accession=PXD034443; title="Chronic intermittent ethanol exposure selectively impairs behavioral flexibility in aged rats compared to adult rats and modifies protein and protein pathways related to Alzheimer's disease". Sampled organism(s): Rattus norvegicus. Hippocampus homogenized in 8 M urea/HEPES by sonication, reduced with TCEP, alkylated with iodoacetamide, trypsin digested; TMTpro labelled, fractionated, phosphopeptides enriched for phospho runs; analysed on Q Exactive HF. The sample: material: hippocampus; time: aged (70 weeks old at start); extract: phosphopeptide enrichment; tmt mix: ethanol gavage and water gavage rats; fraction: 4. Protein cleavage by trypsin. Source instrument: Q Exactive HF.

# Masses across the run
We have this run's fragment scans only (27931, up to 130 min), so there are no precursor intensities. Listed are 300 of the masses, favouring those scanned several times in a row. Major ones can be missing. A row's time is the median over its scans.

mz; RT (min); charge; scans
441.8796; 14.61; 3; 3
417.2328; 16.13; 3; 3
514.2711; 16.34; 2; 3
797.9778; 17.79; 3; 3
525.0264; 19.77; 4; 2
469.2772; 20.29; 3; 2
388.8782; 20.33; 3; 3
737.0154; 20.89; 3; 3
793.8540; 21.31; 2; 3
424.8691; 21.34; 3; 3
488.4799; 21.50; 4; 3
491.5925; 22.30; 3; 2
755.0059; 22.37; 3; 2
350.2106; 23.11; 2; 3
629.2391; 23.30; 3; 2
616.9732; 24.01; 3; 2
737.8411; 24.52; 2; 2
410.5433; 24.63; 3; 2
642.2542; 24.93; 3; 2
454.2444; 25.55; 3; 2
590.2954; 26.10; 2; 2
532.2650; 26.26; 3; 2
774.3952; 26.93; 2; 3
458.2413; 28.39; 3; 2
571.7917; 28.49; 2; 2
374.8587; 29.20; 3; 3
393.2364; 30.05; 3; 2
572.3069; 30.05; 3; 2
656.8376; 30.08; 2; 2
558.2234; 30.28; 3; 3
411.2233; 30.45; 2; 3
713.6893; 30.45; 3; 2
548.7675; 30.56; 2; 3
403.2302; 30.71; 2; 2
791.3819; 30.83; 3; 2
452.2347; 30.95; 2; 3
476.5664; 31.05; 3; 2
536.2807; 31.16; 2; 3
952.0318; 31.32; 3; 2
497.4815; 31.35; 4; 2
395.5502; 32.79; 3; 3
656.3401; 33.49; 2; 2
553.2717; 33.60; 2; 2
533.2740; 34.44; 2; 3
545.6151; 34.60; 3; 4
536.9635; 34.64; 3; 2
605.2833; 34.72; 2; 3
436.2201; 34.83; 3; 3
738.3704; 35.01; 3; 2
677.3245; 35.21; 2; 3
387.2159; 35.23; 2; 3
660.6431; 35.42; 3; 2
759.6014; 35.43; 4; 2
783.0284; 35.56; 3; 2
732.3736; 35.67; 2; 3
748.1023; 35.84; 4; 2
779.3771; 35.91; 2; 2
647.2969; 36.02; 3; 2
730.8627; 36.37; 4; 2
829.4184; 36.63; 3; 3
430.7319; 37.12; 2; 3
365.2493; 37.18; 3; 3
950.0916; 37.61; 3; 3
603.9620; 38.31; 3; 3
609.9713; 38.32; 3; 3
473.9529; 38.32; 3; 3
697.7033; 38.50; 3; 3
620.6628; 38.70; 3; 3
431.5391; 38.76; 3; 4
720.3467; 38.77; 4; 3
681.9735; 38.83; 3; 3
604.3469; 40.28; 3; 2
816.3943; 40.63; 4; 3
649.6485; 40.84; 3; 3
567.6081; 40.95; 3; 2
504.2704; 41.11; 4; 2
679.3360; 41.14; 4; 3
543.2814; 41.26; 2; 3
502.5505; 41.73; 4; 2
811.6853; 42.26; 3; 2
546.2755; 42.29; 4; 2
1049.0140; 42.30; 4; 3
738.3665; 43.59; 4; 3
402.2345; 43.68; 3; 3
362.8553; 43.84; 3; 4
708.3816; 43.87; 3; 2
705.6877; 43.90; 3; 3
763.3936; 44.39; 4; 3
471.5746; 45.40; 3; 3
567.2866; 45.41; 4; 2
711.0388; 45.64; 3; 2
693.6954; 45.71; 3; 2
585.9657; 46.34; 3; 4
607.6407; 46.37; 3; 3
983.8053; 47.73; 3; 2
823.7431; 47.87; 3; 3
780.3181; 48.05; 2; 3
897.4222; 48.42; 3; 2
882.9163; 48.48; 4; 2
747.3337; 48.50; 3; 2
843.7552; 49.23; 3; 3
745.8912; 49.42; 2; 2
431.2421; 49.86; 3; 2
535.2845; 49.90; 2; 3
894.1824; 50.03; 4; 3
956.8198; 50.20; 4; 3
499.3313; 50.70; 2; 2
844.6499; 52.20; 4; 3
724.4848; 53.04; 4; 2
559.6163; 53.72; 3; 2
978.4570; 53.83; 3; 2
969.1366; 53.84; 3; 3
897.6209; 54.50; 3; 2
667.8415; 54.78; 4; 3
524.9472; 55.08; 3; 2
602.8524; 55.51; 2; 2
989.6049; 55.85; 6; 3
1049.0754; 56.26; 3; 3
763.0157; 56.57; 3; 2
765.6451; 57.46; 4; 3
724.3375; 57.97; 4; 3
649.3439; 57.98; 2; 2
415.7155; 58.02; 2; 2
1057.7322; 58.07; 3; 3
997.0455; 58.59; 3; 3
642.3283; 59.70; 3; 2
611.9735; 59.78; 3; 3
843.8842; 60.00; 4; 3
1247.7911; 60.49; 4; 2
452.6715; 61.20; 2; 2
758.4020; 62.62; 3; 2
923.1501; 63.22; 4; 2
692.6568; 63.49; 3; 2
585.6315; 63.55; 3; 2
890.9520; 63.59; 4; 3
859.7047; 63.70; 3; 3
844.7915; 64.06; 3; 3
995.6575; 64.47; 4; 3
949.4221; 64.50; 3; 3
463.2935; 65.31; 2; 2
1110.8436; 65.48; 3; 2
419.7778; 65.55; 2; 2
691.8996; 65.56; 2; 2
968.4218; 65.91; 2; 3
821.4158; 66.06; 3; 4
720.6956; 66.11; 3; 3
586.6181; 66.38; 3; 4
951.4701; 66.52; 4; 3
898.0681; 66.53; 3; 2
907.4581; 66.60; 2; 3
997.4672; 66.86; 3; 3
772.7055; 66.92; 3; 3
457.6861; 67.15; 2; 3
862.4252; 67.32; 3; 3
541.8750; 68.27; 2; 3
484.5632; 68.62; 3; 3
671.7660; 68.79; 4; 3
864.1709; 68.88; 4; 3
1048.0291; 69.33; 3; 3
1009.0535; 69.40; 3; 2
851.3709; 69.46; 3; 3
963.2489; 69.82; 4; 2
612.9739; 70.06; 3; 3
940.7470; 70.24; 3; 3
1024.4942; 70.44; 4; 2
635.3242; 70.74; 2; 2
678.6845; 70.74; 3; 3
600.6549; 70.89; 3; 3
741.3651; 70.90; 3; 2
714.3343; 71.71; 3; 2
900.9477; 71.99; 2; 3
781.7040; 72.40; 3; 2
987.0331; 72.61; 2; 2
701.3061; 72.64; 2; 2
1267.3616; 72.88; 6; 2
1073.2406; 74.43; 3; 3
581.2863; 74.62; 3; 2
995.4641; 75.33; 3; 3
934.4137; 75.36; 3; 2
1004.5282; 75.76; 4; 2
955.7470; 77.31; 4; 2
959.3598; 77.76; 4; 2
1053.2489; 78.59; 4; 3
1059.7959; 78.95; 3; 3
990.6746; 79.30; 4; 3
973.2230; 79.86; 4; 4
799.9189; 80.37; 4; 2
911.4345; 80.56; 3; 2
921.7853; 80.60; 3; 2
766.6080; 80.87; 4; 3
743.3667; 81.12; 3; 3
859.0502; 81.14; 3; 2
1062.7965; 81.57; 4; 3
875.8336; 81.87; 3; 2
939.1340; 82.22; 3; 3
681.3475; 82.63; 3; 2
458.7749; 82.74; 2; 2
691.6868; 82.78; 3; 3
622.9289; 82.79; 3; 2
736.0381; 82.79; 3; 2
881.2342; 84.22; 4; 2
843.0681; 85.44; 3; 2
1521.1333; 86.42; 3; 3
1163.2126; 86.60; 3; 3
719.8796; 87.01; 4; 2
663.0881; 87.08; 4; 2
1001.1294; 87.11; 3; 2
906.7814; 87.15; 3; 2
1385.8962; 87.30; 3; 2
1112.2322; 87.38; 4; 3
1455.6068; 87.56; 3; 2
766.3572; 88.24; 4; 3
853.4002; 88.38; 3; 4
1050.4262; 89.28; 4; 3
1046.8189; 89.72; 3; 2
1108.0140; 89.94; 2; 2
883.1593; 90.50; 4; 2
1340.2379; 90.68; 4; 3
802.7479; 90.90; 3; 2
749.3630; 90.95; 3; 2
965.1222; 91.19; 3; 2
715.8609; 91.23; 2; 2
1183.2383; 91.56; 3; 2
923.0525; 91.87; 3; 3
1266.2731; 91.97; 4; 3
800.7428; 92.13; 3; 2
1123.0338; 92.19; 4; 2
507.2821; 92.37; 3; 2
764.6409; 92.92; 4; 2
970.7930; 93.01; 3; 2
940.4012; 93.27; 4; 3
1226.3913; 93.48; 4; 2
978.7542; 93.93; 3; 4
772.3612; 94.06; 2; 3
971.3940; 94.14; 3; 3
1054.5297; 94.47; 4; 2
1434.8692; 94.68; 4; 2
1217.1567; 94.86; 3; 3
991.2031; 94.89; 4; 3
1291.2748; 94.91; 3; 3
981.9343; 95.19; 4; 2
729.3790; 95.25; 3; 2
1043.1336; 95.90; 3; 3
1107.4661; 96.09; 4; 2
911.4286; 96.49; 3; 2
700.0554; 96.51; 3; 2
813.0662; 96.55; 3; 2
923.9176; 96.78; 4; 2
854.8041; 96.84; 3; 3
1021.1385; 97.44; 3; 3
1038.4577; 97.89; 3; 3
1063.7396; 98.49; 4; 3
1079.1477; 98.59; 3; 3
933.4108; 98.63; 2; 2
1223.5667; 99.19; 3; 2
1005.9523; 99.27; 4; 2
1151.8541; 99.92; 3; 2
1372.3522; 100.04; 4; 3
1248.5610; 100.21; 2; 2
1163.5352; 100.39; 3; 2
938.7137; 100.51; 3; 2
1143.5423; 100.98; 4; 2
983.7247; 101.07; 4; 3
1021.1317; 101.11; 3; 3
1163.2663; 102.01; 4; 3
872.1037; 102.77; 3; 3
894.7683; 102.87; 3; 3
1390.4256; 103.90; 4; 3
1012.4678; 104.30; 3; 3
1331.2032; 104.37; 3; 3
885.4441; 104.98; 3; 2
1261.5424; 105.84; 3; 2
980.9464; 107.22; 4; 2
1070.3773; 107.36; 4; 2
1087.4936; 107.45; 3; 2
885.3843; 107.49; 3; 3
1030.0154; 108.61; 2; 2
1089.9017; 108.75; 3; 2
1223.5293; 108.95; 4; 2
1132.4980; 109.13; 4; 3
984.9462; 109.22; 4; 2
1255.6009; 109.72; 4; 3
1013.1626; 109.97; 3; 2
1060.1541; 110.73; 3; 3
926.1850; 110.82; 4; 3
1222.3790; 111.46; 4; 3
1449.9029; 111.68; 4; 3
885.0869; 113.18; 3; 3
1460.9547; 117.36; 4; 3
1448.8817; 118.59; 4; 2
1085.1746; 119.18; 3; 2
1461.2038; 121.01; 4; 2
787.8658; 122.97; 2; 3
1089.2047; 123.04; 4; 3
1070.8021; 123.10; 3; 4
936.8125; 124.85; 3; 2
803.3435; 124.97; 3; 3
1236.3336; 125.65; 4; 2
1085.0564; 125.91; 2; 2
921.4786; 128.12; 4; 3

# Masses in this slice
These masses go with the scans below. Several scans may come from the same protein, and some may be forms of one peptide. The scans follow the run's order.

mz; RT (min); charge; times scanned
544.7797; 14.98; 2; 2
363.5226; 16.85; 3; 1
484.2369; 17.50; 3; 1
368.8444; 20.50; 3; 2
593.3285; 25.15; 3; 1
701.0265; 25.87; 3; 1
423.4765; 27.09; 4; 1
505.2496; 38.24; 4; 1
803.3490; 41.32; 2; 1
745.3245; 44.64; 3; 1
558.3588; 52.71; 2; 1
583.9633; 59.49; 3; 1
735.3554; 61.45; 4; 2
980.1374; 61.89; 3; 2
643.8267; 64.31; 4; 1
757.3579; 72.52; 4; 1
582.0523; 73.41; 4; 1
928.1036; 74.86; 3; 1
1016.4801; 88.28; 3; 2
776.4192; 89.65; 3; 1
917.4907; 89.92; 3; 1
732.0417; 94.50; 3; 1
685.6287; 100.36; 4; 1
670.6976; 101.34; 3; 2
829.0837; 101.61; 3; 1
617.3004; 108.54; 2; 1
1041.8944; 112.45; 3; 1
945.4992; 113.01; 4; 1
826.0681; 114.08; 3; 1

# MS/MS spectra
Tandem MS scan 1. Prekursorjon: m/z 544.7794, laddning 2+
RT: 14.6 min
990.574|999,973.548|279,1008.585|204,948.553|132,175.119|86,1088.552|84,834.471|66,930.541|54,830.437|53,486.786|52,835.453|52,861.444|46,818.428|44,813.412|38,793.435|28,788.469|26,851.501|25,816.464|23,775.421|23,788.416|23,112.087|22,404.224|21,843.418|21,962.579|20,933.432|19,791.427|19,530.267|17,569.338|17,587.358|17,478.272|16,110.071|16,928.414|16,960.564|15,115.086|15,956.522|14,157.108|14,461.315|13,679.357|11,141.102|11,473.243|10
Suggested sequence: [TMTpro]-RGS[Phospho]SAAR
P(correct): 90%
Source protein: Tyrosine-protein kinase (Abl2, F1M0N1)
Peaks accounted for: [(112.087, "R-NH3 immonium"), (157.108, "y1-H2O"), (175.119, "y1"), (404.224, "y4"), (461.315, "b1"), (473.243, "y5-H3PO4"), (530.267, "y6-H3PO4"), (587.358, "b3-H3PO4"), (816.464, "b6-H3PO4"), (843.418, "b5"), (1088.552, "precursor")]

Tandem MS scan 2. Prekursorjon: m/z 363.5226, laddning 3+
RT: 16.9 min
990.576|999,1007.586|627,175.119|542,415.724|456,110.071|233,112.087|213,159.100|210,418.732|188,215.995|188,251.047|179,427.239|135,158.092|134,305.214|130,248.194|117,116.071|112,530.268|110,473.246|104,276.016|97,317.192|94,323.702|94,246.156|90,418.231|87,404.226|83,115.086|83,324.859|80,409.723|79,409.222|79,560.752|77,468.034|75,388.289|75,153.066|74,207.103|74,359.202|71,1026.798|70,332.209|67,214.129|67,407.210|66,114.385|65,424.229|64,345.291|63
Suggested sequence: [TMTpro]-RGS[Phospho]SAAR
P(correct): 85%
Lower-ranked matches: [TMTpro]-RGSS[Phospho]AAR [10%]
Source protein: Tyrosine-protein kinase (Abl2, F1M0N1)
Peaks accounted for, assuming the first: [(112.087, "R-NH3 immonium"), (158.092, "y1-NH3"), (159.100, "y3²⁺"), (175.119, "y1"), (246.156, "y2"), (305.214, "tag ion"), (317.192, "y3"), (404.226, "y4"), (473.246, "y5-H3PO4"), (530.268, "y6-H3PO4")]

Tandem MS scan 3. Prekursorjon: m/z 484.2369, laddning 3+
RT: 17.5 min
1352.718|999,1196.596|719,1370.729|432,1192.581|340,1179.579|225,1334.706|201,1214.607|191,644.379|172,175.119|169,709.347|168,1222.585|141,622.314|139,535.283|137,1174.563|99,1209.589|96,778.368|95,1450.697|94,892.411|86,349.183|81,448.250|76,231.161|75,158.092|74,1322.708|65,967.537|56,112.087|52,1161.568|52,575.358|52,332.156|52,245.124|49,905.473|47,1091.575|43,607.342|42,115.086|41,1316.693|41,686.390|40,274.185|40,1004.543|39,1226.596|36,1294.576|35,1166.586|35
Suggested sequence: [TMTpro]-RNS[Phospho]SSSVSSR
P(correct): 95%
Source protein: Rho GTPase-activating protein 7 (Dlc1, Q63744)
Peaks accounted for: [(112.087, "R-NH3 immonium"), (158.092, "y1-NH3"), (175.119, "y1"), (231.161, "b1²⁺"), (245.124, "y2-NH3"), (332.156, "y3-NH3"), (349.183, "y3"), (448.250, "y4"), (535.283, "y5"), (575.358, "b2"), (622.314, "y6"), (644.379, "b3-H3PO4"), (709.347, "y7"), (778.368, "y8-H3PO4"), (892.411, "y9-H3PO4"), (905.473, "b6-H3PO4"), (1004.543, "b7-H3PO4"), (1091.575, "b8-H3PO4"), (1450.697, "precursor")]

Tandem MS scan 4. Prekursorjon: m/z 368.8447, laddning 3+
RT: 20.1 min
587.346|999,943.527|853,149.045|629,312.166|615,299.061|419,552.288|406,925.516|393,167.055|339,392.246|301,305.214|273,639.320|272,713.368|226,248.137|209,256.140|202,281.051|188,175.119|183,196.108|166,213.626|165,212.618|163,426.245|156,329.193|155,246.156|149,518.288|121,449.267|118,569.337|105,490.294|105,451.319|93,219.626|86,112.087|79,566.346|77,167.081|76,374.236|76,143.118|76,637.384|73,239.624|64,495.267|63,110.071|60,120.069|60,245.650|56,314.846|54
Suggested sequence: no confident match

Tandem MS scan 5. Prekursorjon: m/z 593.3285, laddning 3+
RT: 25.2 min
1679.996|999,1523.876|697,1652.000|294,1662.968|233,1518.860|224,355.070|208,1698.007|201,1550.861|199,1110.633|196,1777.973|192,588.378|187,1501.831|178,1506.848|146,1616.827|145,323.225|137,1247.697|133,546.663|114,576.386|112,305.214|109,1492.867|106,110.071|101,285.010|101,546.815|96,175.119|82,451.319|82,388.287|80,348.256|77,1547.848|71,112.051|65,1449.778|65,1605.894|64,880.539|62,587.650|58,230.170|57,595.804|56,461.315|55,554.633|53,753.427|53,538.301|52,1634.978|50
Suggested sequence: [TMTpro]-RPPRS[Phospho]PDHK[TMTpro]
P(correct): 90%
Source protein: Glutamate receptor ionotropic, NMDA 2B (Grin2b, Q00960)
Peaks accounted for: [(110.071, "H immonium"), (305.214, "tag ion"), (451.319, "y1"), (461.315, "b1"), (546.815, "b7-H3PO4²⁺"), (587.650, "precursor-NH3³⁺"), (588.378, "y2"), (595.804, "b7²⁺"), (880.539, "b5-H3PO4"), (1777.973, "precursor")]

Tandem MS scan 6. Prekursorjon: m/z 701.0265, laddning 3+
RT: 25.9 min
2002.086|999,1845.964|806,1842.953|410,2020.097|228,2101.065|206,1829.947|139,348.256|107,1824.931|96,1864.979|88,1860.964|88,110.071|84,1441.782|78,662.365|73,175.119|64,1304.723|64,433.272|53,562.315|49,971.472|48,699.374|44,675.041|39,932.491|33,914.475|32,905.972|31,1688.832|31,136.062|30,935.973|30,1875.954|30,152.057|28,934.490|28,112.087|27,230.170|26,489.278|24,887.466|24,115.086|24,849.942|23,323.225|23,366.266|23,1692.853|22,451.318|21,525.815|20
Suggested sequence: [TMTpro]-QEHGQS[Phospho]K[TMTpro]EQVSR
P(correct): 90%
Source protein: Purine-rich element-binding protein gamma (Purg, A6IVT5)
Peaks accounted for: [(110.071, "H immonium"), (112.087, "R-NH3 immonium"), (175.119, "y1"), (433.272, "b1"), (489.278, "y4"), (525.815, "y6²⁺"), (562.315, "b2"), (699.374, "b3"), (1304.723, "y9-H3PO4"), (1441.782, "y10-H3PO4"), (2101.065, "precursor")]

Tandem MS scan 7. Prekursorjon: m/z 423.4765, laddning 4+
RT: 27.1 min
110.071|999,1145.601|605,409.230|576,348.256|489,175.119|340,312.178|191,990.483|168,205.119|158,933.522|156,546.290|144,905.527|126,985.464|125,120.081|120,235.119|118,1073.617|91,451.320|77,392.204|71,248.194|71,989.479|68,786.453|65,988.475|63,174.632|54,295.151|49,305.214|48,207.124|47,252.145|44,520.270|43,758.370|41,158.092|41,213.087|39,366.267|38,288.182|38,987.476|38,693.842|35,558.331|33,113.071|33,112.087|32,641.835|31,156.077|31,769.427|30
Suggested sequence: [TMTpro]-GGRPGGFPDHPHR
P(correct): 99%
Source protein: Pirin (Pir, Q5M827)
Peaks accounted for: [(110.071, "H immonium"), (112.087, "R-NH3 immonium"), (120.081, "F immonium"), (158.092, "y1-NH3"), (175.119, "y1"), (205.119, "y3²⁺"), (207.124, "internal-HP-CO"), (213.087, "internal-PD"), (235.119, "internal-HP"), (288.182, "b3²⁺"), (295.151, "y2-NH3"), (305.214, "tag ion"), (312.178, "y2"), (392.204, "y3-NH3"), (409.230, "y3"), (546.290, "y4"), (558.331, "b3-NH3"), (641.835, "b10²⁺"), (758.370, "y6"), (769.427, "b6-NH3"), (786.453, "b6"), (905.527, "a7"), (933.522, "b7"), (1145.601, "b9")]

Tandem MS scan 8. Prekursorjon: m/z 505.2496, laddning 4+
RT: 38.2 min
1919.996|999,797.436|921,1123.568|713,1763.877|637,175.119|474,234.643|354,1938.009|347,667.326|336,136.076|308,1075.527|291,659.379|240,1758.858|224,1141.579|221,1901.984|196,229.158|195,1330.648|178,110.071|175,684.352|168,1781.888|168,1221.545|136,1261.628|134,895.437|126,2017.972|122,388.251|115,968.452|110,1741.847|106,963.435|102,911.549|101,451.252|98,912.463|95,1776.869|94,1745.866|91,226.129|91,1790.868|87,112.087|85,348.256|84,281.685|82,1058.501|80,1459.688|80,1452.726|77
Suggested sequence: [TMTpro]-RES[Phospho]SVYDISEHRR
P(correct): 90%
Lower-ranked matches: [TMTpro]-RESS[Phospho]VYDISEHRR [5%]
Source protein: Glutamate receptor ionotropic, NMDA 2B (Grin2b, Q00960)
Peaks accounted for, assuming the first: [(110.071, "H immonium"), (112.087, "R-NH3 immonium"), (136.076, "Y immonium"), (175.119, "y1"), (226.129, "y3-NH3²⁺"), (234.643, "y3²⁺"), (451.252, "y3-NH3"), (659.379, "b3-H3PO4"), (667.326, "y5-NH3"), (684.352, "y5"), (797.436, "y6"), (895.437, "y7-NH3"), (912.463, "y7"), (1058.501, "y8-NH3"), (1075.527, "y8"), (1123.568, "b7-H3PO4"), (1221.545, "b7"), (1261.628, "y10"), (1330.648, "y11-H3PO4"), (1452.726, "b10-H3PO4"), (1459.688, "y12-H3PO4"), (2017.972, "precursor")]

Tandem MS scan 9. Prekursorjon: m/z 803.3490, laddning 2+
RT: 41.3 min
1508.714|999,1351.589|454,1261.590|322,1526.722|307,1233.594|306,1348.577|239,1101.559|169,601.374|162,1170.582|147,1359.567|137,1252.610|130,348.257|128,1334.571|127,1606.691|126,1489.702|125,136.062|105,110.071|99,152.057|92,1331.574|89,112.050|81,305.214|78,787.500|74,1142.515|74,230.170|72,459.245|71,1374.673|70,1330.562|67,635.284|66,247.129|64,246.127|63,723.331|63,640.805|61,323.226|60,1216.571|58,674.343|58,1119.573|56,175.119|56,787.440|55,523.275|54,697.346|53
Suggested sequence: [TMTpro]-RAS[Phospho]GEEQGC[Carbamidomethyl]LD
P(correct): 99%
Source protein: Purine-rich element-binding protein gamma (Purg, A6IVT5)
Peaks accounted for: [(247.129, "y2"), (305.214, "tag ion"), (601.374, "b3-H3PO4"), (787.440, "b5-H3PO4"), (1101.559, "b8-H3PO4"), (1142.515, "b7"), (1261.590, "b9-H3PO4"), (1331.574, "a9"), (1359.567, "b9"), (1374.673, "b10-H3PO4")]

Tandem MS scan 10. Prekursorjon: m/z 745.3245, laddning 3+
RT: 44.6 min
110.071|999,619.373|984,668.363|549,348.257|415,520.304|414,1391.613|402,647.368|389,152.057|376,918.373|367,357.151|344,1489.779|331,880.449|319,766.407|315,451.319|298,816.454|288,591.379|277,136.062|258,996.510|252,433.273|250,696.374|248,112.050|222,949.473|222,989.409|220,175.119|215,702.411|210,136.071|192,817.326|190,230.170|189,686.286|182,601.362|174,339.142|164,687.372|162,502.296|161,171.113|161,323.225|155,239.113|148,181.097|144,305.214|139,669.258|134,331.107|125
Suggested sequence: [TMTpro]-QSVM[Oxidation]NS[Phospho]PTATMNNTHSN
P(correct): 95%
Source protein: Glutamate receptor ionotropic, NMDA 2B (Grin2b, Q00960)
Peaks accounted for: [(110.071, "H immonium"), (239.113, "internal-TH"), (305.214, "tag ion"), (339.142, "y3-H2O"), (357.151, "y3"), (433.273, "b1"), (502.296, "b2-H2O"), (520.304, "b2"), (591.379, "a3"), (601.362, "b3-H2O"), (619.373, "b3"), (669.258, "y6-NH3"), (686.286, "y6"), (702.411, "b4-CH4SO"), (766.407, "b4"), (816.454, "b5-CH4SO"), (817.326, "y7"), (880.449, "b5"), (918.373, "y8"), (949.473, "b6-H3PO4"), (989.409, "y9")]

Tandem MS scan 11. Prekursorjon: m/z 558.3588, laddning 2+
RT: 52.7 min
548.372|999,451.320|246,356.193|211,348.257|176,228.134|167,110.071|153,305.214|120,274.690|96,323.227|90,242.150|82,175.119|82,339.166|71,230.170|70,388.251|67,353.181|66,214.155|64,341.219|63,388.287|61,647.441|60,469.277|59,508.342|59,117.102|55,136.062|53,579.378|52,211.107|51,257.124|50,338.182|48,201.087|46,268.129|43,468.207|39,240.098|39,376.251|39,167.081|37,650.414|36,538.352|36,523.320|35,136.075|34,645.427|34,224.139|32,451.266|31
Suggested sequence: VQQLVPK[TMTpro]
P(correct): 98%
Source protein: Alpha-actinin-4 (Actn4, Q9QXQ0)
Peaks accounted for: [(211.107, "b2-NH3"), (214.155, "internal-QL-CO"), (228.134, "b2"), (242.150, "internal-QL"), (257.124, "internal-QQ"), (305.214, "tag ion"), (338.182, "b3-H2O"), (339.166, "b3-NH3"), (341.219, "internal-QLV"), (356.193, "b3"), (451.266, "b4-H2O"), (451.320, "y1"), (469.277, "b4"), (548.372, "y2"), (647.441, "y3")]

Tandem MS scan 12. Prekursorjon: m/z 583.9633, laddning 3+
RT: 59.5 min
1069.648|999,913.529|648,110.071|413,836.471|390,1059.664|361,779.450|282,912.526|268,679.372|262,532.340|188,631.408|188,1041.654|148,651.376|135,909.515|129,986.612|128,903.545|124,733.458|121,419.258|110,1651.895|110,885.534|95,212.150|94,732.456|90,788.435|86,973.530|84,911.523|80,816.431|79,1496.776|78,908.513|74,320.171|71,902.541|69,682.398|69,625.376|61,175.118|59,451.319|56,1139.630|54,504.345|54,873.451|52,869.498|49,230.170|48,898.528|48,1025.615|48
Suggested sequence: [TMTpro]-T[Phospho]GSFHGPGHLSLR
P(correct): 65%
Lower-ranked matches: [TMTpro]-TGS[Phospho]FHGPGHLSLR [35%]
Source protein: Rho GTPase-activating protein 7 (Dlc1, Q63744)
Peaks accounted for, assuming the first: [(110.071, "H immonium"), (175.118, "y1"), (625.376, "y5"), (679.372, "b4-H3PO4"), (682.398, "y6"), (779.450, "y7"), (816.431, "b5-H3PO4"), (836.471, "y8"), (873.451, "b6-H3PO4"), (973.530, "y9")]

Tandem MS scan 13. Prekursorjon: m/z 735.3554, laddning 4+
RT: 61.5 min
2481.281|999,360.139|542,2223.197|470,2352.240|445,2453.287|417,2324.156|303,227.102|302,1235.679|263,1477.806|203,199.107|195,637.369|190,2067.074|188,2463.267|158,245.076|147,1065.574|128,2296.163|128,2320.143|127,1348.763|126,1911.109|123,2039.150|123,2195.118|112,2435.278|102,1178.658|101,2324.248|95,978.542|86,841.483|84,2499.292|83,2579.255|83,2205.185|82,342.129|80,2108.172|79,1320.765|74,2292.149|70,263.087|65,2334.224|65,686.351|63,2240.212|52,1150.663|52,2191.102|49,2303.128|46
Suggested sequence: [TMTpro]-RPGPEHSLGLEK[TMTpro]ES[Phospho]DEEPED
P(correct): 99%
Source protein: DIS3-like exonuclease 2 (Dis3l2, A0A0G2K6W6)
Peaks accounted for: [(199.107, "internal-PE-CO"), (227.102, "internal-PE"), (245.076, "y2-H2O"), (263.087, "y2"), (342.129, "y3-H2O"), (360.139, "y3"), (637.369, "b12³⁺"), (841.483, "b5"), (978.542, "b6"), (1065.574, "b7"), (1150.663, "a8"), (1178.658, "b8"), (1235.679, "b9"), (1320.765, "a10"), (1348.763, "b10"), (1477.806, "b11"), (2039.150, "b13"), (2108.172, "b14-H3PO4"), (2223.197, "b15-H3PO4"), (2352.240, "b16-H3PO4"), (2481.281, "b17-H3PO4"), (2579.255, "b17")]

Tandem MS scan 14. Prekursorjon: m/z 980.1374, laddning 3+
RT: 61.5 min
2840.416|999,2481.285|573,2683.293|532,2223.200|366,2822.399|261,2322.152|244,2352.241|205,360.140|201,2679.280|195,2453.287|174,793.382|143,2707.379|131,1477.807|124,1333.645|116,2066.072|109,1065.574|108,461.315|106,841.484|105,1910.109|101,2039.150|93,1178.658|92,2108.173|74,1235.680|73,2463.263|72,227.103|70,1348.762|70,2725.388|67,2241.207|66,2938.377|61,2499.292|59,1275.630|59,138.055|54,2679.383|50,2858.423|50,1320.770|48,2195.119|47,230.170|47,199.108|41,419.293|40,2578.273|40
The same neutral mass as scan 13, in a different charge state and at about the same time. Recurring here: that scan's b5, b7, b8, b9, b10, b11, b13 and y3.
Suggested sequence: [TMTpro]-RPGPEHSLGLEK[TMTpro]ES[Phospho]DEEPED
P(correct): 99%
Source protein: DIS3-like exonuclease 2 (Dis3l2, A0A0G2K6W6)
Peaks accounted for: [(360.140, "y3"), (461.315, "b1"), (841.484, "b5"), (1065.574, "b7"), (1178.658, "b8"), (1235.680, "b9"), (1320.770, "a10"), (1348.762, "b10"), (1477.807, "b11"), (1910.109, "b12"), (2039.150, "b13"), (2108.173, "b14-H3PO4"), (2223.200, "b15-H3PO4"), (2352.241, "b16-H3PO4"), (2481.285, "b17-H3PO4"), (2707.379, "b19-H3PO4"), (2938.377, "precursor")]

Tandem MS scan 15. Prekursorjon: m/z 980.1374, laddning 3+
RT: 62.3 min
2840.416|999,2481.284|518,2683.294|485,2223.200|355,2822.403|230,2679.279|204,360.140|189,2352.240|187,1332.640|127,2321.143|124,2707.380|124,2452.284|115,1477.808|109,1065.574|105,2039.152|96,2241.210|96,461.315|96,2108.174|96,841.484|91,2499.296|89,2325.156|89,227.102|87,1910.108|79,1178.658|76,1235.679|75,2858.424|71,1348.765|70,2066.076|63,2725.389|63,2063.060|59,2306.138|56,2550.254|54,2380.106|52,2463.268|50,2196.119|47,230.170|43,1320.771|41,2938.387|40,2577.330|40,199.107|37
The same precursor as scan 14. The peaks in common include scan 14's b7, b8, b9, b10, b11, b12, b13 and y3.
Suggested sequence: [TMTpro]-RPGPEHSLGLEK[TMTpro]ES[Phospho]DEEPED
P(correct): 99%
Source protein: DIS3-like exonuclease 2 (Dis3l2, A0A0G2K6W6)
Peaks accounted for: [(199.107, "internal-PE-CO"), (227.102, "internal-PE"), (360.140, "y3"), (461.315, "b1"), (841.484, "b5"), (1065.574, "b7"), (1178.658, "b8"), (1235.679, "b9"), (1320.771, "a10"), (1348.765, "b10"), (1477.808, "b11"), (1910.108, "b12"), (2039.152, "b13"), (2108.174, "b14-H3PO4"), (2223.200, "b15-H3PO4"), (2352.240, "b16-H3PO4"), (2380.106, "y19-H3PO4"), (2481.284, "b17-H3PO4"), (2707.380, "b19-H3PO4"), (2938.387, "precursor")]

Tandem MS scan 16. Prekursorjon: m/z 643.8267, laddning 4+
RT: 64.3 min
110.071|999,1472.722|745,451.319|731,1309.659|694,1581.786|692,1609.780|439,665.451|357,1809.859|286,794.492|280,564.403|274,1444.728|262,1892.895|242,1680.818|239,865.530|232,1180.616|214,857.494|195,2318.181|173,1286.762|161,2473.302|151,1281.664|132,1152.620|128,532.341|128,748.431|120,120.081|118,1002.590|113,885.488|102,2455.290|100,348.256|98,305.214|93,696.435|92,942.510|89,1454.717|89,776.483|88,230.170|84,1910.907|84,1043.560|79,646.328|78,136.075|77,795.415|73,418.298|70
Suggested sequence: [TMTpro]-LNFS[Phospho]HGTHEYHAETIK[TMTpro]
P(correct): 99%
Source protein: Pyruvate kinase PKM (Pkm, P11980)
Peaks accounted for: [(110.071, "H immonium"), (120.081, "F immonium"), (136.075, "Y immonium"), (305.214, "tag ion"), (418.298, "b1"), (451.319, "y1"), (532.341, "b2"), (564.403, "y2"), (665.451, "y3"), (748.431, "b4-H3PO4"), (776.483, "y4-H2O"), (794.492, "y4"), (795.415, "y11²⁺"), (865.530, "y5"), (885.488, "b5-H3PO4"), (942.510, "b6-H3PO4"), (1002.590, "y6"), (1043.560, "b7-H3PO4"), (1180.616, "b8-H3PO4"), (1309.659, "b9-H3PO4"), (1472.722, "b10-H3PO4"), (1609.780, "b11-H3PO4"), (1680.818, "b12-H3PO4"), (1809.859, "b13-H3PO4"), (1910.907, "b14-H3PO4")]

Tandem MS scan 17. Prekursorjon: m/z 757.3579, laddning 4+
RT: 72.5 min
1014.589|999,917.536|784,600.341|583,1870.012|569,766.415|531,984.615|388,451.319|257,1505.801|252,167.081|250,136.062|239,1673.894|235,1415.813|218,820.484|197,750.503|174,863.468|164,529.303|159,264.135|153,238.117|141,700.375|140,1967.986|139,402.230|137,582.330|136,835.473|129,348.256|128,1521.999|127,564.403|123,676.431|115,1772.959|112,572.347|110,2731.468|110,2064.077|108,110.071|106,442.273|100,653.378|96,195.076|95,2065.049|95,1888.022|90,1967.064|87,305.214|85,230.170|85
Suggested sequence: [TMTpro]-HSAPS[Phospho]PPVS[Phospho]VGS[Phospho]EEHPHSVLK[TMTpro]
P(correct): 98%
Source protein: Purine-rich element-binding protein gamma (Purg, A6IVT5)
Peaks accounted for: [(110.071, "H immonium"), (305.214, "tag ion"), (442.273, "b1"), (451.319, "y1"), (529.303, "b2"), (564.403, "y2"), (572.347, "a3"), (582.330, "b3-H2O"), (600.341, "b3"), (750.503, "y4"), (766.415, "b5-H3PO4"), (863.468, "b6-H3PO4"), (984.615, "y6"), (1505.801, "y11-H3PO4"), (1967.986, "y15-H3PO4"), (2065.049, "y16-H3PO4")]

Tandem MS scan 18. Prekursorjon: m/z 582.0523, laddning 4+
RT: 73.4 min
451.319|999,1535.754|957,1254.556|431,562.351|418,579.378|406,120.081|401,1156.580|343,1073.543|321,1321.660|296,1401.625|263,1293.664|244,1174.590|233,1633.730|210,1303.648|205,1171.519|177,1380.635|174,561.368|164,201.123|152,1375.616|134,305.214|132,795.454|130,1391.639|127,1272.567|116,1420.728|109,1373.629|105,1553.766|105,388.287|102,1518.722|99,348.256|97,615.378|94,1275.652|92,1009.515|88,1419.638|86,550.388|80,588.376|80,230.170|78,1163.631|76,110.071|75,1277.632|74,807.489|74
Suggested sequence: [TMTpro]-RQHS[Phospho]YDTFVDLQK[TMTpro]
P(correct): 99%
Source protein: Glutamate receptor ionotropic, NMDA 2B (Grin2b, Q00960)
Peaks accounted for: [(110.071, "H immonium"), (120.081, "F immonium"), (305.214, "tag ion"), (451.319, "y1"), (561.368, "y2-H2O"), (562.351, "y2-NH3"), (579.378, "y2"), (795.454, "b4-H3PO4"), (807.489, "y4"), (1073.543, "b6-H3PO4"), (1171.519, "b6"), (1174.590, "b7-H3PO4"), (1254.556, "b7-H2O"), (1272.567, "b7"), (1321.660, "b8-H3PO4"), (1391.639, "a8"), (1401.625, "b8-H2O"), (1419.638, "b8"), (1420.728, "b9-H3PO4"), (1535.754, "b10-H3PO4"), (1633.730, "b10")]

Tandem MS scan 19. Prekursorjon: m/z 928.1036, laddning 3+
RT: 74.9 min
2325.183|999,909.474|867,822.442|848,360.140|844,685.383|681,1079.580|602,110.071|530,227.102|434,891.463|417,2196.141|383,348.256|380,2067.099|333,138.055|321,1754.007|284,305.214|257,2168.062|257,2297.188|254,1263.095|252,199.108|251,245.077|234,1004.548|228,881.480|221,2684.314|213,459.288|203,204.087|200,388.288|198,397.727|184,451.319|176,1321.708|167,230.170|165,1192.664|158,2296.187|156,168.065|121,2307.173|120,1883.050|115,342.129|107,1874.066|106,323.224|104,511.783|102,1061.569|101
Against scan 14, the neutral mass is about 156.10 Da lighter. Shared peaks include scan 14's y3. Shifted by that mass: that scan's b5 to 685.383 (b4 here), b7 to 909.474 (b6 here), b9 to 1079.580 (b8 here), b10 to 1192.664 (b9 here), b11 to 1321.708 (b10 here).
Suggested sequence: [TMTpro]-PGPEHSLGLEK[TMTpro]ES[Phospho]DEEPED
P(correct): 98%
Source protein: DIS3-like exonuclease 2 (Dis3l2, A0A0G2K6W6)
Peaks accounted for: [(110.071, "H immonium"), (199.108, "internal-PE-CO"), (227.102, "internal-PE"), (245.077, "y2-H2O"), (305.214, "tag ion"), (342.129, "y3-H2O"), (360.140, "y3"), (459.288, "b2"), (511.783, "b7²⁺"), (685.383, "b4"), (822.442, "b5"), (881.480, "a6"), (891.463, "b6-H2O"), (909.474, "b6"), (1004.548, "b7-H2O"), (1061.569, "b8-H2O"), (1079.580, "b8"), (1192.664, "b9"), (1321.708, "b10"), (1754.007, "b11"), (1883.050, "b12"), (2067.099, "b14-H3PO4"), (2196.141, "b15-H3PO4"), (2325.183, "b16-H3PO4")]

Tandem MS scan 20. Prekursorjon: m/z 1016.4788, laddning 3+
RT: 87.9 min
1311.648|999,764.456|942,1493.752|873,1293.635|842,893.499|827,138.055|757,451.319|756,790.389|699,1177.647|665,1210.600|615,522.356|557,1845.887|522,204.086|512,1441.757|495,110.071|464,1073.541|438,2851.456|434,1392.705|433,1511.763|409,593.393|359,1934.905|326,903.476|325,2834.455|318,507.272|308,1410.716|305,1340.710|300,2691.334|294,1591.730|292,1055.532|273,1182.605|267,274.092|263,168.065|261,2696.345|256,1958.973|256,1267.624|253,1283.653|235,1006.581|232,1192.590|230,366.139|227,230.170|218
Suggested sequence: [TMTpro]-SDVS[Phospho]DIS[Phospho]THTVTYGNIEGNAAK[TMTpro]
P(correct): 55%
Lower-ranked matches: [TMTpro]-SDVS[Phospho]DIST[Phospho]HTVTYGNIEGNAAK[TMTpro] [35%]; [TMTpro]-SDVS[Phospho]DISTHT[Phospho]VTYGNIEGNAAK[TMTpro] [10%]
Source protein: Glutamate receptor ionotropic, NMDA 2B (Grin2b, Q00960)
Peaks accounted for, assuming the first: [(110.071, "H immonium"), (451.319, "y1"), (507.272, "b2"), (522.356, "y2"), (593.393, "y3"), (764.456, "y5"), (790.389, "b5-H3PO4"), (893.499, "y6"), (903.476, "b6-H3PO4"), (1006.581, "y7"), (1177.647, "y9"), (1340.710, "y10"), (1441.757, "y11")]

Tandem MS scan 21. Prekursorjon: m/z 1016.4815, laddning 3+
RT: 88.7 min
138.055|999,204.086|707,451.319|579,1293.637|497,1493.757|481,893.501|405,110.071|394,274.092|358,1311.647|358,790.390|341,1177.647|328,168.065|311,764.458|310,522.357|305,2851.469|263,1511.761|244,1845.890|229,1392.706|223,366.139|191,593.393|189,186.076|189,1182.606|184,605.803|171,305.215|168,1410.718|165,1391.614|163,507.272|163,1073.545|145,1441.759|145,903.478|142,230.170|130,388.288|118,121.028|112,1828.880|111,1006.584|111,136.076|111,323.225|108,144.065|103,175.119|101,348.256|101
Suggested sequence: [TMTpro]-SDVS[Phospho]DIS[Phospho]THTVTYGNIEGNAAK[TMTpro]
P(correct): 45%
Lower-ranked matches: [TMTpro]-SDVS[Phospho]DIST[Phospho]HTVTYGNIEGNAAK[TMTpro] [35%]; [TMTpro]-SDVS[Phospho]DISTHT[Phospho]VTYGNIEGNAAK[TMTpro] [15%]
Source protein: Glutamate receptor ionotropic, NMDA 2B (Grin2b, Q00960)
Peaks accounted for, assuming the first: [(110.071, "H immonium"), (136.076, "Y immonium"), (305.215, "tag ion"), (451.319, "y1"), (507.272, "b2"), (522.357, "y2"), (593.393, "y3"), (764.458, "y5"), (790.390, "b5-H3PO4"), (893.501, "y6"), (903.478, "b6-H3PO4"), (1006.584, "y7"), (1177.647, "y9"), (1441.759, "y11")]

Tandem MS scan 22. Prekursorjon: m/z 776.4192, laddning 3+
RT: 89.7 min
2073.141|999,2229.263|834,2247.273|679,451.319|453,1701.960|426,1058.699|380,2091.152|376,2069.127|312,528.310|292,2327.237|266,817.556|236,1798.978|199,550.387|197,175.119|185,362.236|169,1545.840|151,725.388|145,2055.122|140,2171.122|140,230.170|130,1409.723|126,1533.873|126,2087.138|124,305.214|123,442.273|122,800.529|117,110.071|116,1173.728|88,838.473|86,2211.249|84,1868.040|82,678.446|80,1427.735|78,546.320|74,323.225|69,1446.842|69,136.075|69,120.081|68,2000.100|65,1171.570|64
Suggested sequence: [TMTpro]-GPS[Phospho]PASC[Carbamidomethyl]IDQLPIK[TMTpro]R
P(correct): 90%
Lower-ranked matches: [TMTpro]-GPSPAS[Phospho]C[Carbamidomethyl]IDQLPIK[TMTpro]R [5%]
Source protein: Synaptotagmin-11 (Syt11, O08835)
Peaks accounted for, assuming the first: [(175.119, "y1"), (305.214, "tag ion"), (362.236, "b1"), (528.310, "b3-H3PO4"), (800.529, "y4-NH3"), (817.556, "y4"), (1058.699, "y6"), (1171.570, "b9-H3PO4"), (1173.728, "y7"), (1446.842, "y9"), (1533.873, "y10"), (1701.960, "y12"), (1868.040, "y14-H3PO4"), (2327.237, "precursor")]

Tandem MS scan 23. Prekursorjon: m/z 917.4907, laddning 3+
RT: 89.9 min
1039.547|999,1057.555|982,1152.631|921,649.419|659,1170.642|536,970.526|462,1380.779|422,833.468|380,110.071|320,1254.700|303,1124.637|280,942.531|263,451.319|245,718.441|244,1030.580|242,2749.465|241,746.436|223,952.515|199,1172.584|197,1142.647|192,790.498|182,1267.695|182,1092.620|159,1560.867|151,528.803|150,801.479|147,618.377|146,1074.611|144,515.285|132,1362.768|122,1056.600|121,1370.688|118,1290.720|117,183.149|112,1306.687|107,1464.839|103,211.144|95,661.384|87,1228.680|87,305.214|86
Suggested sequence: [TMTpro]-ALEQSHSLPLPTPASTS[Phospho]PTK[TMTpro]
P(correct): 90%
Source protein: Guanine nucleotide exchange factor DBS (Mcf2l, Q63406)
Peaks accounted for: [(110.071, "H immonium"), (183.149, "internal-LP-CO"), (211.144, "internal-LP"), (305.214, "tag ion"), (451.319, "y1"), (618.377, "b3"), (649.419, "y3"), (718.441, "y4-H3PO4"), (746.436, "b4"), (833.468, "b5"), (942.531, "a6"), (952.515, "b6-H2O"), (970.526, "b6"), (1039.547, "b7-H2O"), (1057.555, "b7"), (1074.611, "y8-H3PO4"), (1142.647, "a8"), (1152.631, "b8-H2O"), (1170.642, "b8"), (1172.584, "y8"), (1267.695, "b9"), (1362.768, "b10-H2O"), (1370.688, "y10"), (1380.779, "b10"), (1560.867, "b12-H2O")]

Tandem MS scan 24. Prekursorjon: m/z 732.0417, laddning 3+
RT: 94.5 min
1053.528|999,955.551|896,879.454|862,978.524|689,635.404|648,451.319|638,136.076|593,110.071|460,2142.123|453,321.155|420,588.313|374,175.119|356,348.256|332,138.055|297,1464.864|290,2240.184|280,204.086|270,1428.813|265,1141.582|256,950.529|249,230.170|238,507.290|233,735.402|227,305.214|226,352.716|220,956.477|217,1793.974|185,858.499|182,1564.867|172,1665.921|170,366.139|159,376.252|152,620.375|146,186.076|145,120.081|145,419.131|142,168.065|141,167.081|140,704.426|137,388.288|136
Suggested sequence: [TMTpro]-AMLDSGVYPPGS[Phospho]PSK[TMTpro]
P(correct): 99%
Source protein: SNARE-associated protein Snapin (Snapin, P60192)
Peaks accounted for: [(136.076, "Y immonium"), (305.214, "tag ion"), (348.256, "a1"), (352.716, "y4-H3PO4²⁺"), (376.252, "b1"), (419.131, "internal-PPGS[Phospho]"), (451.319, "y1"), (507.290, "b2"), (620.375, "b3"), (635.404, "y3"), (704.426, "y4-H3PO4"), (735.402, "b4"), (858.499, "y6-H3PO4"), (879.454, "b6"), (950.529, "a7"), (955.551, "y7-H3PO4"), (956.477, "y6"), (978.524, "b7"), (1053.528, "y7"), (1141.582, "b8")]

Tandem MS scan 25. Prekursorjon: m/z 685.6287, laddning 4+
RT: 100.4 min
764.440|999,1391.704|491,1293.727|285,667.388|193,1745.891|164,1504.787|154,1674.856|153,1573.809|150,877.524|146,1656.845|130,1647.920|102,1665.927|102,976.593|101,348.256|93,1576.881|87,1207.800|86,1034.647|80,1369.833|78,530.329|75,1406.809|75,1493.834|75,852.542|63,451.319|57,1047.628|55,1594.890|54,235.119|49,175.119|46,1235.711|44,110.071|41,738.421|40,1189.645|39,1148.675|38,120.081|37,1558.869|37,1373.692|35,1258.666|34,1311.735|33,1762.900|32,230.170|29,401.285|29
Suggested sequence: [TMTpro]-K[TMTpro]DS[Phospho]LGSDISTAVIPHELIR
P(correct): 98%
Source protein: Suppressor of fused homolog (Sufu, Q4V8C6)
Peaks accounted for: [(110.071, "H immonium"), (175.119, "y1"), (235.119, "internal-PH"), (401.285, "y3"), (530.329, "y4"), (667.388, "y5"), (764.440, "y6"), (852.542, "b2"), (877.524, "y7"), (976.593, "y8"), (1034.647, "b4-H3PO4"), (1047.628, "y9"), (1148.675, "y10"), (1189.645, "b5"), (1235.711, "y11"), (1258.666, "b6-H2O"), (1293.727, "b7-H3PO4"), (1373.692, "b7-H2O"), (1391.704, "b7"), (1406.809, "b8-H3PO4"), (1493.834, "b9-H3PO4"), (1504.787, "b8"), (1573.809, "b9-H2O"), (1594.890, "b10-H3PO4"), (1665.927, "b11-H3PO4"), (1674.856, "b10-H2O"), (1745.891, "b11-H2O")]

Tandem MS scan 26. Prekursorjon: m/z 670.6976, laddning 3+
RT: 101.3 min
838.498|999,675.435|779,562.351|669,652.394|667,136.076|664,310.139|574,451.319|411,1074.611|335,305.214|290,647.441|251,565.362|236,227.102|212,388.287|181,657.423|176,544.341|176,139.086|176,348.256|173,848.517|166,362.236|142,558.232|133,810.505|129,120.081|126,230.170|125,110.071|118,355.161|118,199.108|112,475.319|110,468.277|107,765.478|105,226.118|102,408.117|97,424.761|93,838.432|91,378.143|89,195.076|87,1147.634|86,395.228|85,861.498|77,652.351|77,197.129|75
Suggested sequence: [TMTpro]-GISIYPET[Phospho]LSNK[TMTpro]
P(correct): 99%
Source protein: Synaptotagmin-11 (Syt11, O08835)
Peaks accounted for: [(136.076, "Y immonium"), (199.108, "internal-PE-CO"), (227.102, "internal-PE"), (305.214, "tag ion"), (362.236, "b1"), (408.117, "internal-PET[Phospho]"), (424.761, "y5-H3PO4²⁺"), (451.319, "y1"), (475.319, "b2"), (544.341, "b3-H2O"), (562.351, "b3"), (565.362, "y2"), (647.441, "a4"), (652.394, "y3"), (657.423, "b4-H2O"), (675.435, "b4"), (765.478, "y4"), (810.505, "a5"), (838.498, "b5"), (848.517, "y5-H3PO4"), (1074.611, "y7-H3PO4"), (1147.634, "b8-H3PO4")]

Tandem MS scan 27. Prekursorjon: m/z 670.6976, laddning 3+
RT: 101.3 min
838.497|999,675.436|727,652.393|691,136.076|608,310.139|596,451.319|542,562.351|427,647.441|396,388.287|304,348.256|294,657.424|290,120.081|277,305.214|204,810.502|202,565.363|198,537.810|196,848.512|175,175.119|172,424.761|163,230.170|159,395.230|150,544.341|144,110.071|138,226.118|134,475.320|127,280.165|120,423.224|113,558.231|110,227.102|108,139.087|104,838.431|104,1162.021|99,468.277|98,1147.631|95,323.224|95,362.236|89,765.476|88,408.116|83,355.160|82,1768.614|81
The same precursor as scan 26 and at about the same time. Recurring here: scan 26's b2, b3, b4, b5, y1, y2, y3 and y4.
Suggested sequence: [TMTpro]-GISIYPET[Phospho]LSNK[TMTpro]
P(correct): 99%
Source protein: Synaptotagmin-11 (Syt11, O08835)
Peaks accounted for: [(136.076, "Y immonium"), (227.102, "internal-PE"), (305.214, "tag ion"), (362.236, "b1"), (408.116, "internal-PET[Phospho]"), (424.761, "y5-H3PO4²⁺"), (451.319, "y1"), (475.320, "b2"), (537.810, "y7-H3PO4²⁺"), (544.341, "b3-H2O"), (562.351, "b3"), (565.363, "y2"), (647.441, "a4"), (652.393, "y3"), (657.424, "b4-H2O"), (675.436, "b4"), (765.476, "y4"), (810.502, "a5"), (838.497, "b5"), (848.512, "y5-H3PO4"), (1147.631, "b8-H3PO4")]

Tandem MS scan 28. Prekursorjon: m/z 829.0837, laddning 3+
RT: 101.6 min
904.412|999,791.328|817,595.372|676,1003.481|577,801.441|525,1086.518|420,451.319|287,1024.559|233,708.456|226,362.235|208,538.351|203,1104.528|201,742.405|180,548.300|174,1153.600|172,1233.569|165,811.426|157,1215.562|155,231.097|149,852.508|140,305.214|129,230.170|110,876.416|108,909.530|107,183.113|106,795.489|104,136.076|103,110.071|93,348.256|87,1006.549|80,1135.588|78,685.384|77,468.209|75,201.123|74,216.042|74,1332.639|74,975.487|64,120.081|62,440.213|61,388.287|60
Suggested sequence: [TMTpro]-GADY[Phospho]LVTEVEN[Deamidated]GGSLGSK[TMTpro]
P(correct): 90%
Source protein: Pyruvate kinase PKM (Pkm, P11980)
Peaks accounted for: [(136.076, "Y immonium"), (183.113, "internal-VT-H2O"), (201.123, "internal-VT"), (216.042, "Y(ph) immonium"), (231.097, "internal-TE"), (305.214, "tag ion"), (362.235, "b1"), (451.319, "y1"), (538.351, "y2"), (548.300, "b3"), (595.372, "y3"), (708.456, "y4"), (791.328, "b4"), (795.489, "y5"), (852.508, "y6"), (876.416, "a5"), (904.412, "b5"), (909.530, "y7"), (975.487, "a6"), (1003.481, "b6"), (1006.549, "y8-H2O"), (1024.559, "y8"), (1086.518, "b7-H2O"), (1104.528, "b7"), (1135.588, "y9-H2O"), (1153.600, "y9"), (1215.562, "b8-H2O"), (1233.569, "b8"), (1332.639, "b9")]

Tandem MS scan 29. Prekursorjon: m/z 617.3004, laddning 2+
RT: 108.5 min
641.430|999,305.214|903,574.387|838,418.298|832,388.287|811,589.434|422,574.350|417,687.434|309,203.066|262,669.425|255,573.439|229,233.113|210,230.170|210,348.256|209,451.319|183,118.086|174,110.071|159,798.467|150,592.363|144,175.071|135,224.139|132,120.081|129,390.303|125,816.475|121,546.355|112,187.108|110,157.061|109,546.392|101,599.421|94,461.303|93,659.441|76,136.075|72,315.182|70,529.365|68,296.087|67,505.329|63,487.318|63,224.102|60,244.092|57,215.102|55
Suggested sequence: [TMTpro]-LSS[Phospho]IESDV
P(correct): 55%
Lower-ranked matches: [TMTpro]-LSSIES[Phospho]DV [40%]
Source protein: Glutamate receptor ionotropic, NMDA 2B (Grin2b, Q00960)
Peaks accounted for, assuming the first: [(118.086, "y1"), (215.102, "y2-H2O"), (233.113, "y2"), (305.214, "tag ion"), (390.303, "a1"), (418.298, "b1"), (487.318, "b2-H2O"), (505.329, "b2"), (574.350, "b3-H3PO4"), (687.434, "b4-H3PO4"), (816.475, "b5-H3PO4")]

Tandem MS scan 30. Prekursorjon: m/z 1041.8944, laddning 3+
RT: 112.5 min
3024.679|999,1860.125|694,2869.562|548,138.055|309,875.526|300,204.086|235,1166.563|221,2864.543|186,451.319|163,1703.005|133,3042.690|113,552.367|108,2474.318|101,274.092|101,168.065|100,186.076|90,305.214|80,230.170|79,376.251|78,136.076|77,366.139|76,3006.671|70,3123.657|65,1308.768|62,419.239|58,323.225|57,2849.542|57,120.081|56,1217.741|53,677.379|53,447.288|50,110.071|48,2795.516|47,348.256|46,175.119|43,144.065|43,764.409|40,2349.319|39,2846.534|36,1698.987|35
Suggested sequence: [TMTpro]-AATESFAS[Phospho]DPILYRPVAVALDTK[TMTpro]
P(correct): 55%
Lower-ranked matches: [TMTpro]-AATES[Phospho]FASDPILYRPVAVALDTK[TMTpro] [30%]
Source protein: Pyruvate kinase PKM (Pkm, P11980)
Peaks accounted for, assuming the first: [(120.081, "F immonium"), (136.076, "Y immonium"), (305.214, "tag ion"), (348.256, "a1"), (376.251, "b1"), (447.288, "b2"), (451.319, "y1"), (552.367, "y2"), (677.379, "b4"), (764.409, "b5"), (1166.563, "b9-H3PO4"), (1217.741, "y9"), (1860.125, "y14"), (2349.319, "y19-H3PO4"), (2474.318, "b21-H3PO4"), (3123.657, "precursor")]

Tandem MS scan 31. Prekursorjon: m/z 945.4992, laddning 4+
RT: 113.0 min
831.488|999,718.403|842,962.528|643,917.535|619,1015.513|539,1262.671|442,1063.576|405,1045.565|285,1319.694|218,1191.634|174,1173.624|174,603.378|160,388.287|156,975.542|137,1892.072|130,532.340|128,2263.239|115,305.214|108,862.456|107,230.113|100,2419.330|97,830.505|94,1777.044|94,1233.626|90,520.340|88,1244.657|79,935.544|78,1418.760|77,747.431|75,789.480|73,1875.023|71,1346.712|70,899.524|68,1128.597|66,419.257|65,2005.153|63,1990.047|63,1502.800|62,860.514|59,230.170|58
Suggested sequence: [TMTpro]-NIADLMTQAGVEELDAENK[TMTpro]IPTAQK[TMTpro]S[Phospho]
P(correct): 98%
Source protein: Heat shock factor-binding protein 1 (Hsbp1, Q8K3X8)
Peaks accounted for: [(230.113, "internal-TQ"), (305.214, "tag ion"), (419.257, "b1"), (520.340, "y2-H3PO4"), (532.340, "b2"), (603.378, "b3"), (718.403, "b4"), (747.431, "internal-AENK[TMTpro]"), (789.480, "internal-ENK[TMTpro]I"), (830.505, "internal-PTAQK[TMTpro]"), (831.488, "b5"), (917.535, "y6-H3PO4"), (962.528, "b6"), (1015.513, "y6"), (1045.565, "b7-H2O"), (1063.576, "b7"), (1128.597, "y7"), (1173.624, "b8-H2O"), (1191.634, "b8"), (1244.657, "b9-H2O"), (1262.671, "b9"), (1319.694, "b10"), (1418.760, "b11"), (1777.044, "y11-H3PO4"), (1875.023, "y11"), (1892.072, "y12-H3PO4"), (1990.047, "y12"), (2005.153, "y13-H3PO4"), (2263.239, "y15-H3PO4"), (2419.330, "y17-H3PO4")]

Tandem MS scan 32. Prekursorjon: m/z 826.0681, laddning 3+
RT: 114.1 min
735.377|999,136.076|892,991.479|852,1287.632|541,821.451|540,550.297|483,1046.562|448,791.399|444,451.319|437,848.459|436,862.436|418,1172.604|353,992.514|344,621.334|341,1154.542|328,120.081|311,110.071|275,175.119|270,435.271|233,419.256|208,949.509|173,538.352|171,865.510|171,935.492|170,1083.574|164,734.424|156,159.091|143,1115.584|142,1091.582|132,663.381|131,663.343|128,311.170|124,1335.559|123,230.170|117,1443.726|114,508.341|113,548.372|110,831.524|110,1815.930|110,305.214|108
Suggested sequence: [TMTpro]-NMANLSGVN[Deamidated]GS[Phospho]PQSALDFIR
P(correct): 90%
Source protein: Glutamate receptor ionotropic, NMDA 2B (Grin2b, Q00960)
Peaks accounted for: [(120.081, "F immonium"), (175.119, "y1"), (305.214, "tag ion"), (419.256, "b1"), (435.271, "y3"), (550.297, "b2"), (621.334, "b3"), (663.381, "y5"), (734.424, "y6"), (735.377, "b4"), (821.451, "y7"), (848.459, "b5"), (935.492, "b6"), (949.509, "y8"), (992.514, "b7"), (1046.562, "y9"), (1091.582, "b8"), (1115.584, "y10-H3PO4"), (1172.604, "y11-H3PO4"), (1287.632, "y12-H3PO4"), (1443.726, "y14-H3PO4")]

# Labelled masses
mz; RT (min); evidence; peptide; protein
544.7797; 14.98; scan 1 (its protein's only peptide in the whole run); [TMTpro]-RGS[Phospho]SAAR; Abl2 (rests on one peptide)
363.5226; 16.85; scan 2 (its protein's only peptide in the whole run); [TMTpro]-RGS[Phospho]SAAR (site uncertain); Abl2 (rests on one peptide)
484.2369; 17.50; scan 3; [TMTpro]-RNS[Phospho]SSSVSSR; Dlc1
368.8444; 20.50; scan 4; unknown; -
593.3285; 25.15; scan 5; [TMTpro]-RPPRS[Phospho]PDHK[TMTpro]; Grin2b
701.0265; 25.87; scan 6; [TMTpro]-QEHGQS[Phospho]K[TMTpro]EQVSR; Purg
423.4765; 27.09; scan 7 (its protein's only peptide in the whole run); [TMTpro]-GGRPGGFPDHPHR; Pir (rests on one peptide)
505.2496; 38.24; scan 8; [TMTpro]-RES[Phospho]SVYDISEHRR (site uncertain); Grin2b
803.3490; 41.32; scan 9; [TMTpro]-RAS[Phospho]GEEQGC[Carbamidomethyl]LD; Purg
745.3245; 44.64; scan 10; [TMTpro]-QSVM[Oxidation]NS[Phospho]PTATMNNTHSN; Grin2b
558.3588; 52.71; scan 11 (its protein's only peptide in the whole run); VQQLVPK[TMTpro]; Actn4 (rests on one peptide)
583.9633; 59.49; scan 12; [TMTpro]-T[Phospho]GSFHGPGHLSLR (site uncertain); Dlc1
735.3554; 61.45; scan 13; [TMTpro]-RPGPEHSLGLEK[TMTpro]ES[Phospho]DEEPED; Dis3l2
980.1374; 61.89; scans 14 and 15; [TMTpro]-RPGPEHSLGLEK[TMTpro]ES[Phospho]DEEPED; Dis3l2
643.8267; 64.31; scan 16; [TMTpro]-LNFS[Phospho]HGTHEYHAETIK[TMTpro]; Pkm
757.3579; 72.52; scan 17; [TMTpro]-HSAPS[Phospho]PPVS[Phospho]VGS[Phospho]EEHPHSVLK[TMTpro]; Purg
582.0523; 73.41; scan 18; [TMTpro]-RQHS[Phospho]YDTFVDLQK[TMTpro]; Grin2b
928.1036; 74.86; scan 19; [TMTpro]-PGPEHSLGLEK[TMTpro]ES[Phospho]DEEPED; Dis3l2
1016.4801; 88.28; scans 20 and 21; [TMTpro]-SDVS[Phospho]DIS[Phospho]THTVTYGNIEGNAAK[TMTpro] (site uncertain); Grin2b
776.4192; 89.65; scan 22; [TMTpro]-GPS[Phospho]PASC[Carbamidomethyl]IDQLPIK[TMTpro]R (site uncertain); Syt11
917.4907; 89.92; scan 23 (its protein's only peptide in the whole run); [TMTpro]-ALEQSHSLPLPTPASTS[Phospho]PTK[TMTpro]; Mcf2l (rests on one peptide)
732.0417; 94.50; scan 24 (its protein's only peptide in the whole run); [TMTpro]-AMLDSGVYPPGS[Phospho]PSK[TMTpro]; Snapin (rests on one peptide)
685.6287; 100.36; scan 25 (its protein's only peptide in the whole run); [TMTpro]-K[TMTpro]DS[Phospho]LGSDISTAVIPHELIR; Sufu (rests on one peptide)
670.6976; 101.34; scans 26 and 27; [TMTpro]-GISIYPET[Phospho]LSNK[TMTpro]; Syt11
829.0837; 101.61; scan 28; [TMTpro]-GADY[Phospho]LVTEVEN[Deamidated]GGSLGSK[TMTpro]; Pkm
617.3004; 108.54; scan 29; [TMTpro]-LSS[Phospho]IESDV (site uncertain); Grin2b
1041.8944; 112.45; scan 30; [TMTpro]-AATESFAS[Phospho]DPILYRPVAVALDTK[TMTpro] (site uncertain); Pkm
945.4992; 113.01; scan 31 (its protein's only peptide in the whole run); [TMTpro]-NIADLMTQAGVEELDAENK[TMTpro]IPTAQK[TMTpro]S[Phospho]; Hsbp1 (rests on one peptide)
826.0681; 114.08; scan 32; [TMTpro]-NMANLSGVN[Deamidated]GS[Phospho]PQSALDFIR; Grin2b

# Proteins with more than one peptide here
- Scans 3 and 12: 2 peptides of Rho GTPase-activating protein 7 (Dlc1, Q63744). These scans cover residues 403-415 and 429-438 of its 1091 residues.
- Scans 5, 8, 10, 18, 20, 21, 29 and 32: 7 peptides of Glutamate receptor ionotropic, NMDA 2B (Grin2b, Q00960). These scans cover residues 881-897, 907-939, 1058-1079, 1112-1120, 1300-1312 and 1475-1482 of its 1482 residues.
- Scans 6, 9 and 17: 3 peptides of Purine-rich element-binding protein gamma (Purg, A6IVT5). These scans cover residues 140-151, 156-176 and 341-351 of its 351 residues.
- Scans 13, 14, 15 and 19: 2 peptides of DIS3-like exonuclease 2 (Dis3l2, A0A0G2K6W6). These scans cover residues 871-890 of its 890 residues.
- Scans 16, 28 and 30: 3 peptides of Pyruvate kinase PKM (Pkm, P11980). These scans cover residues 74-89, 93-115 and 189-206 of its 531 residues.
- Scans 22, 26 and 27: 2 peptides of Synaptotagmin-11 (Syt11, O08835). These scans cover residues 61-72 and 111-125 of its 430 residues.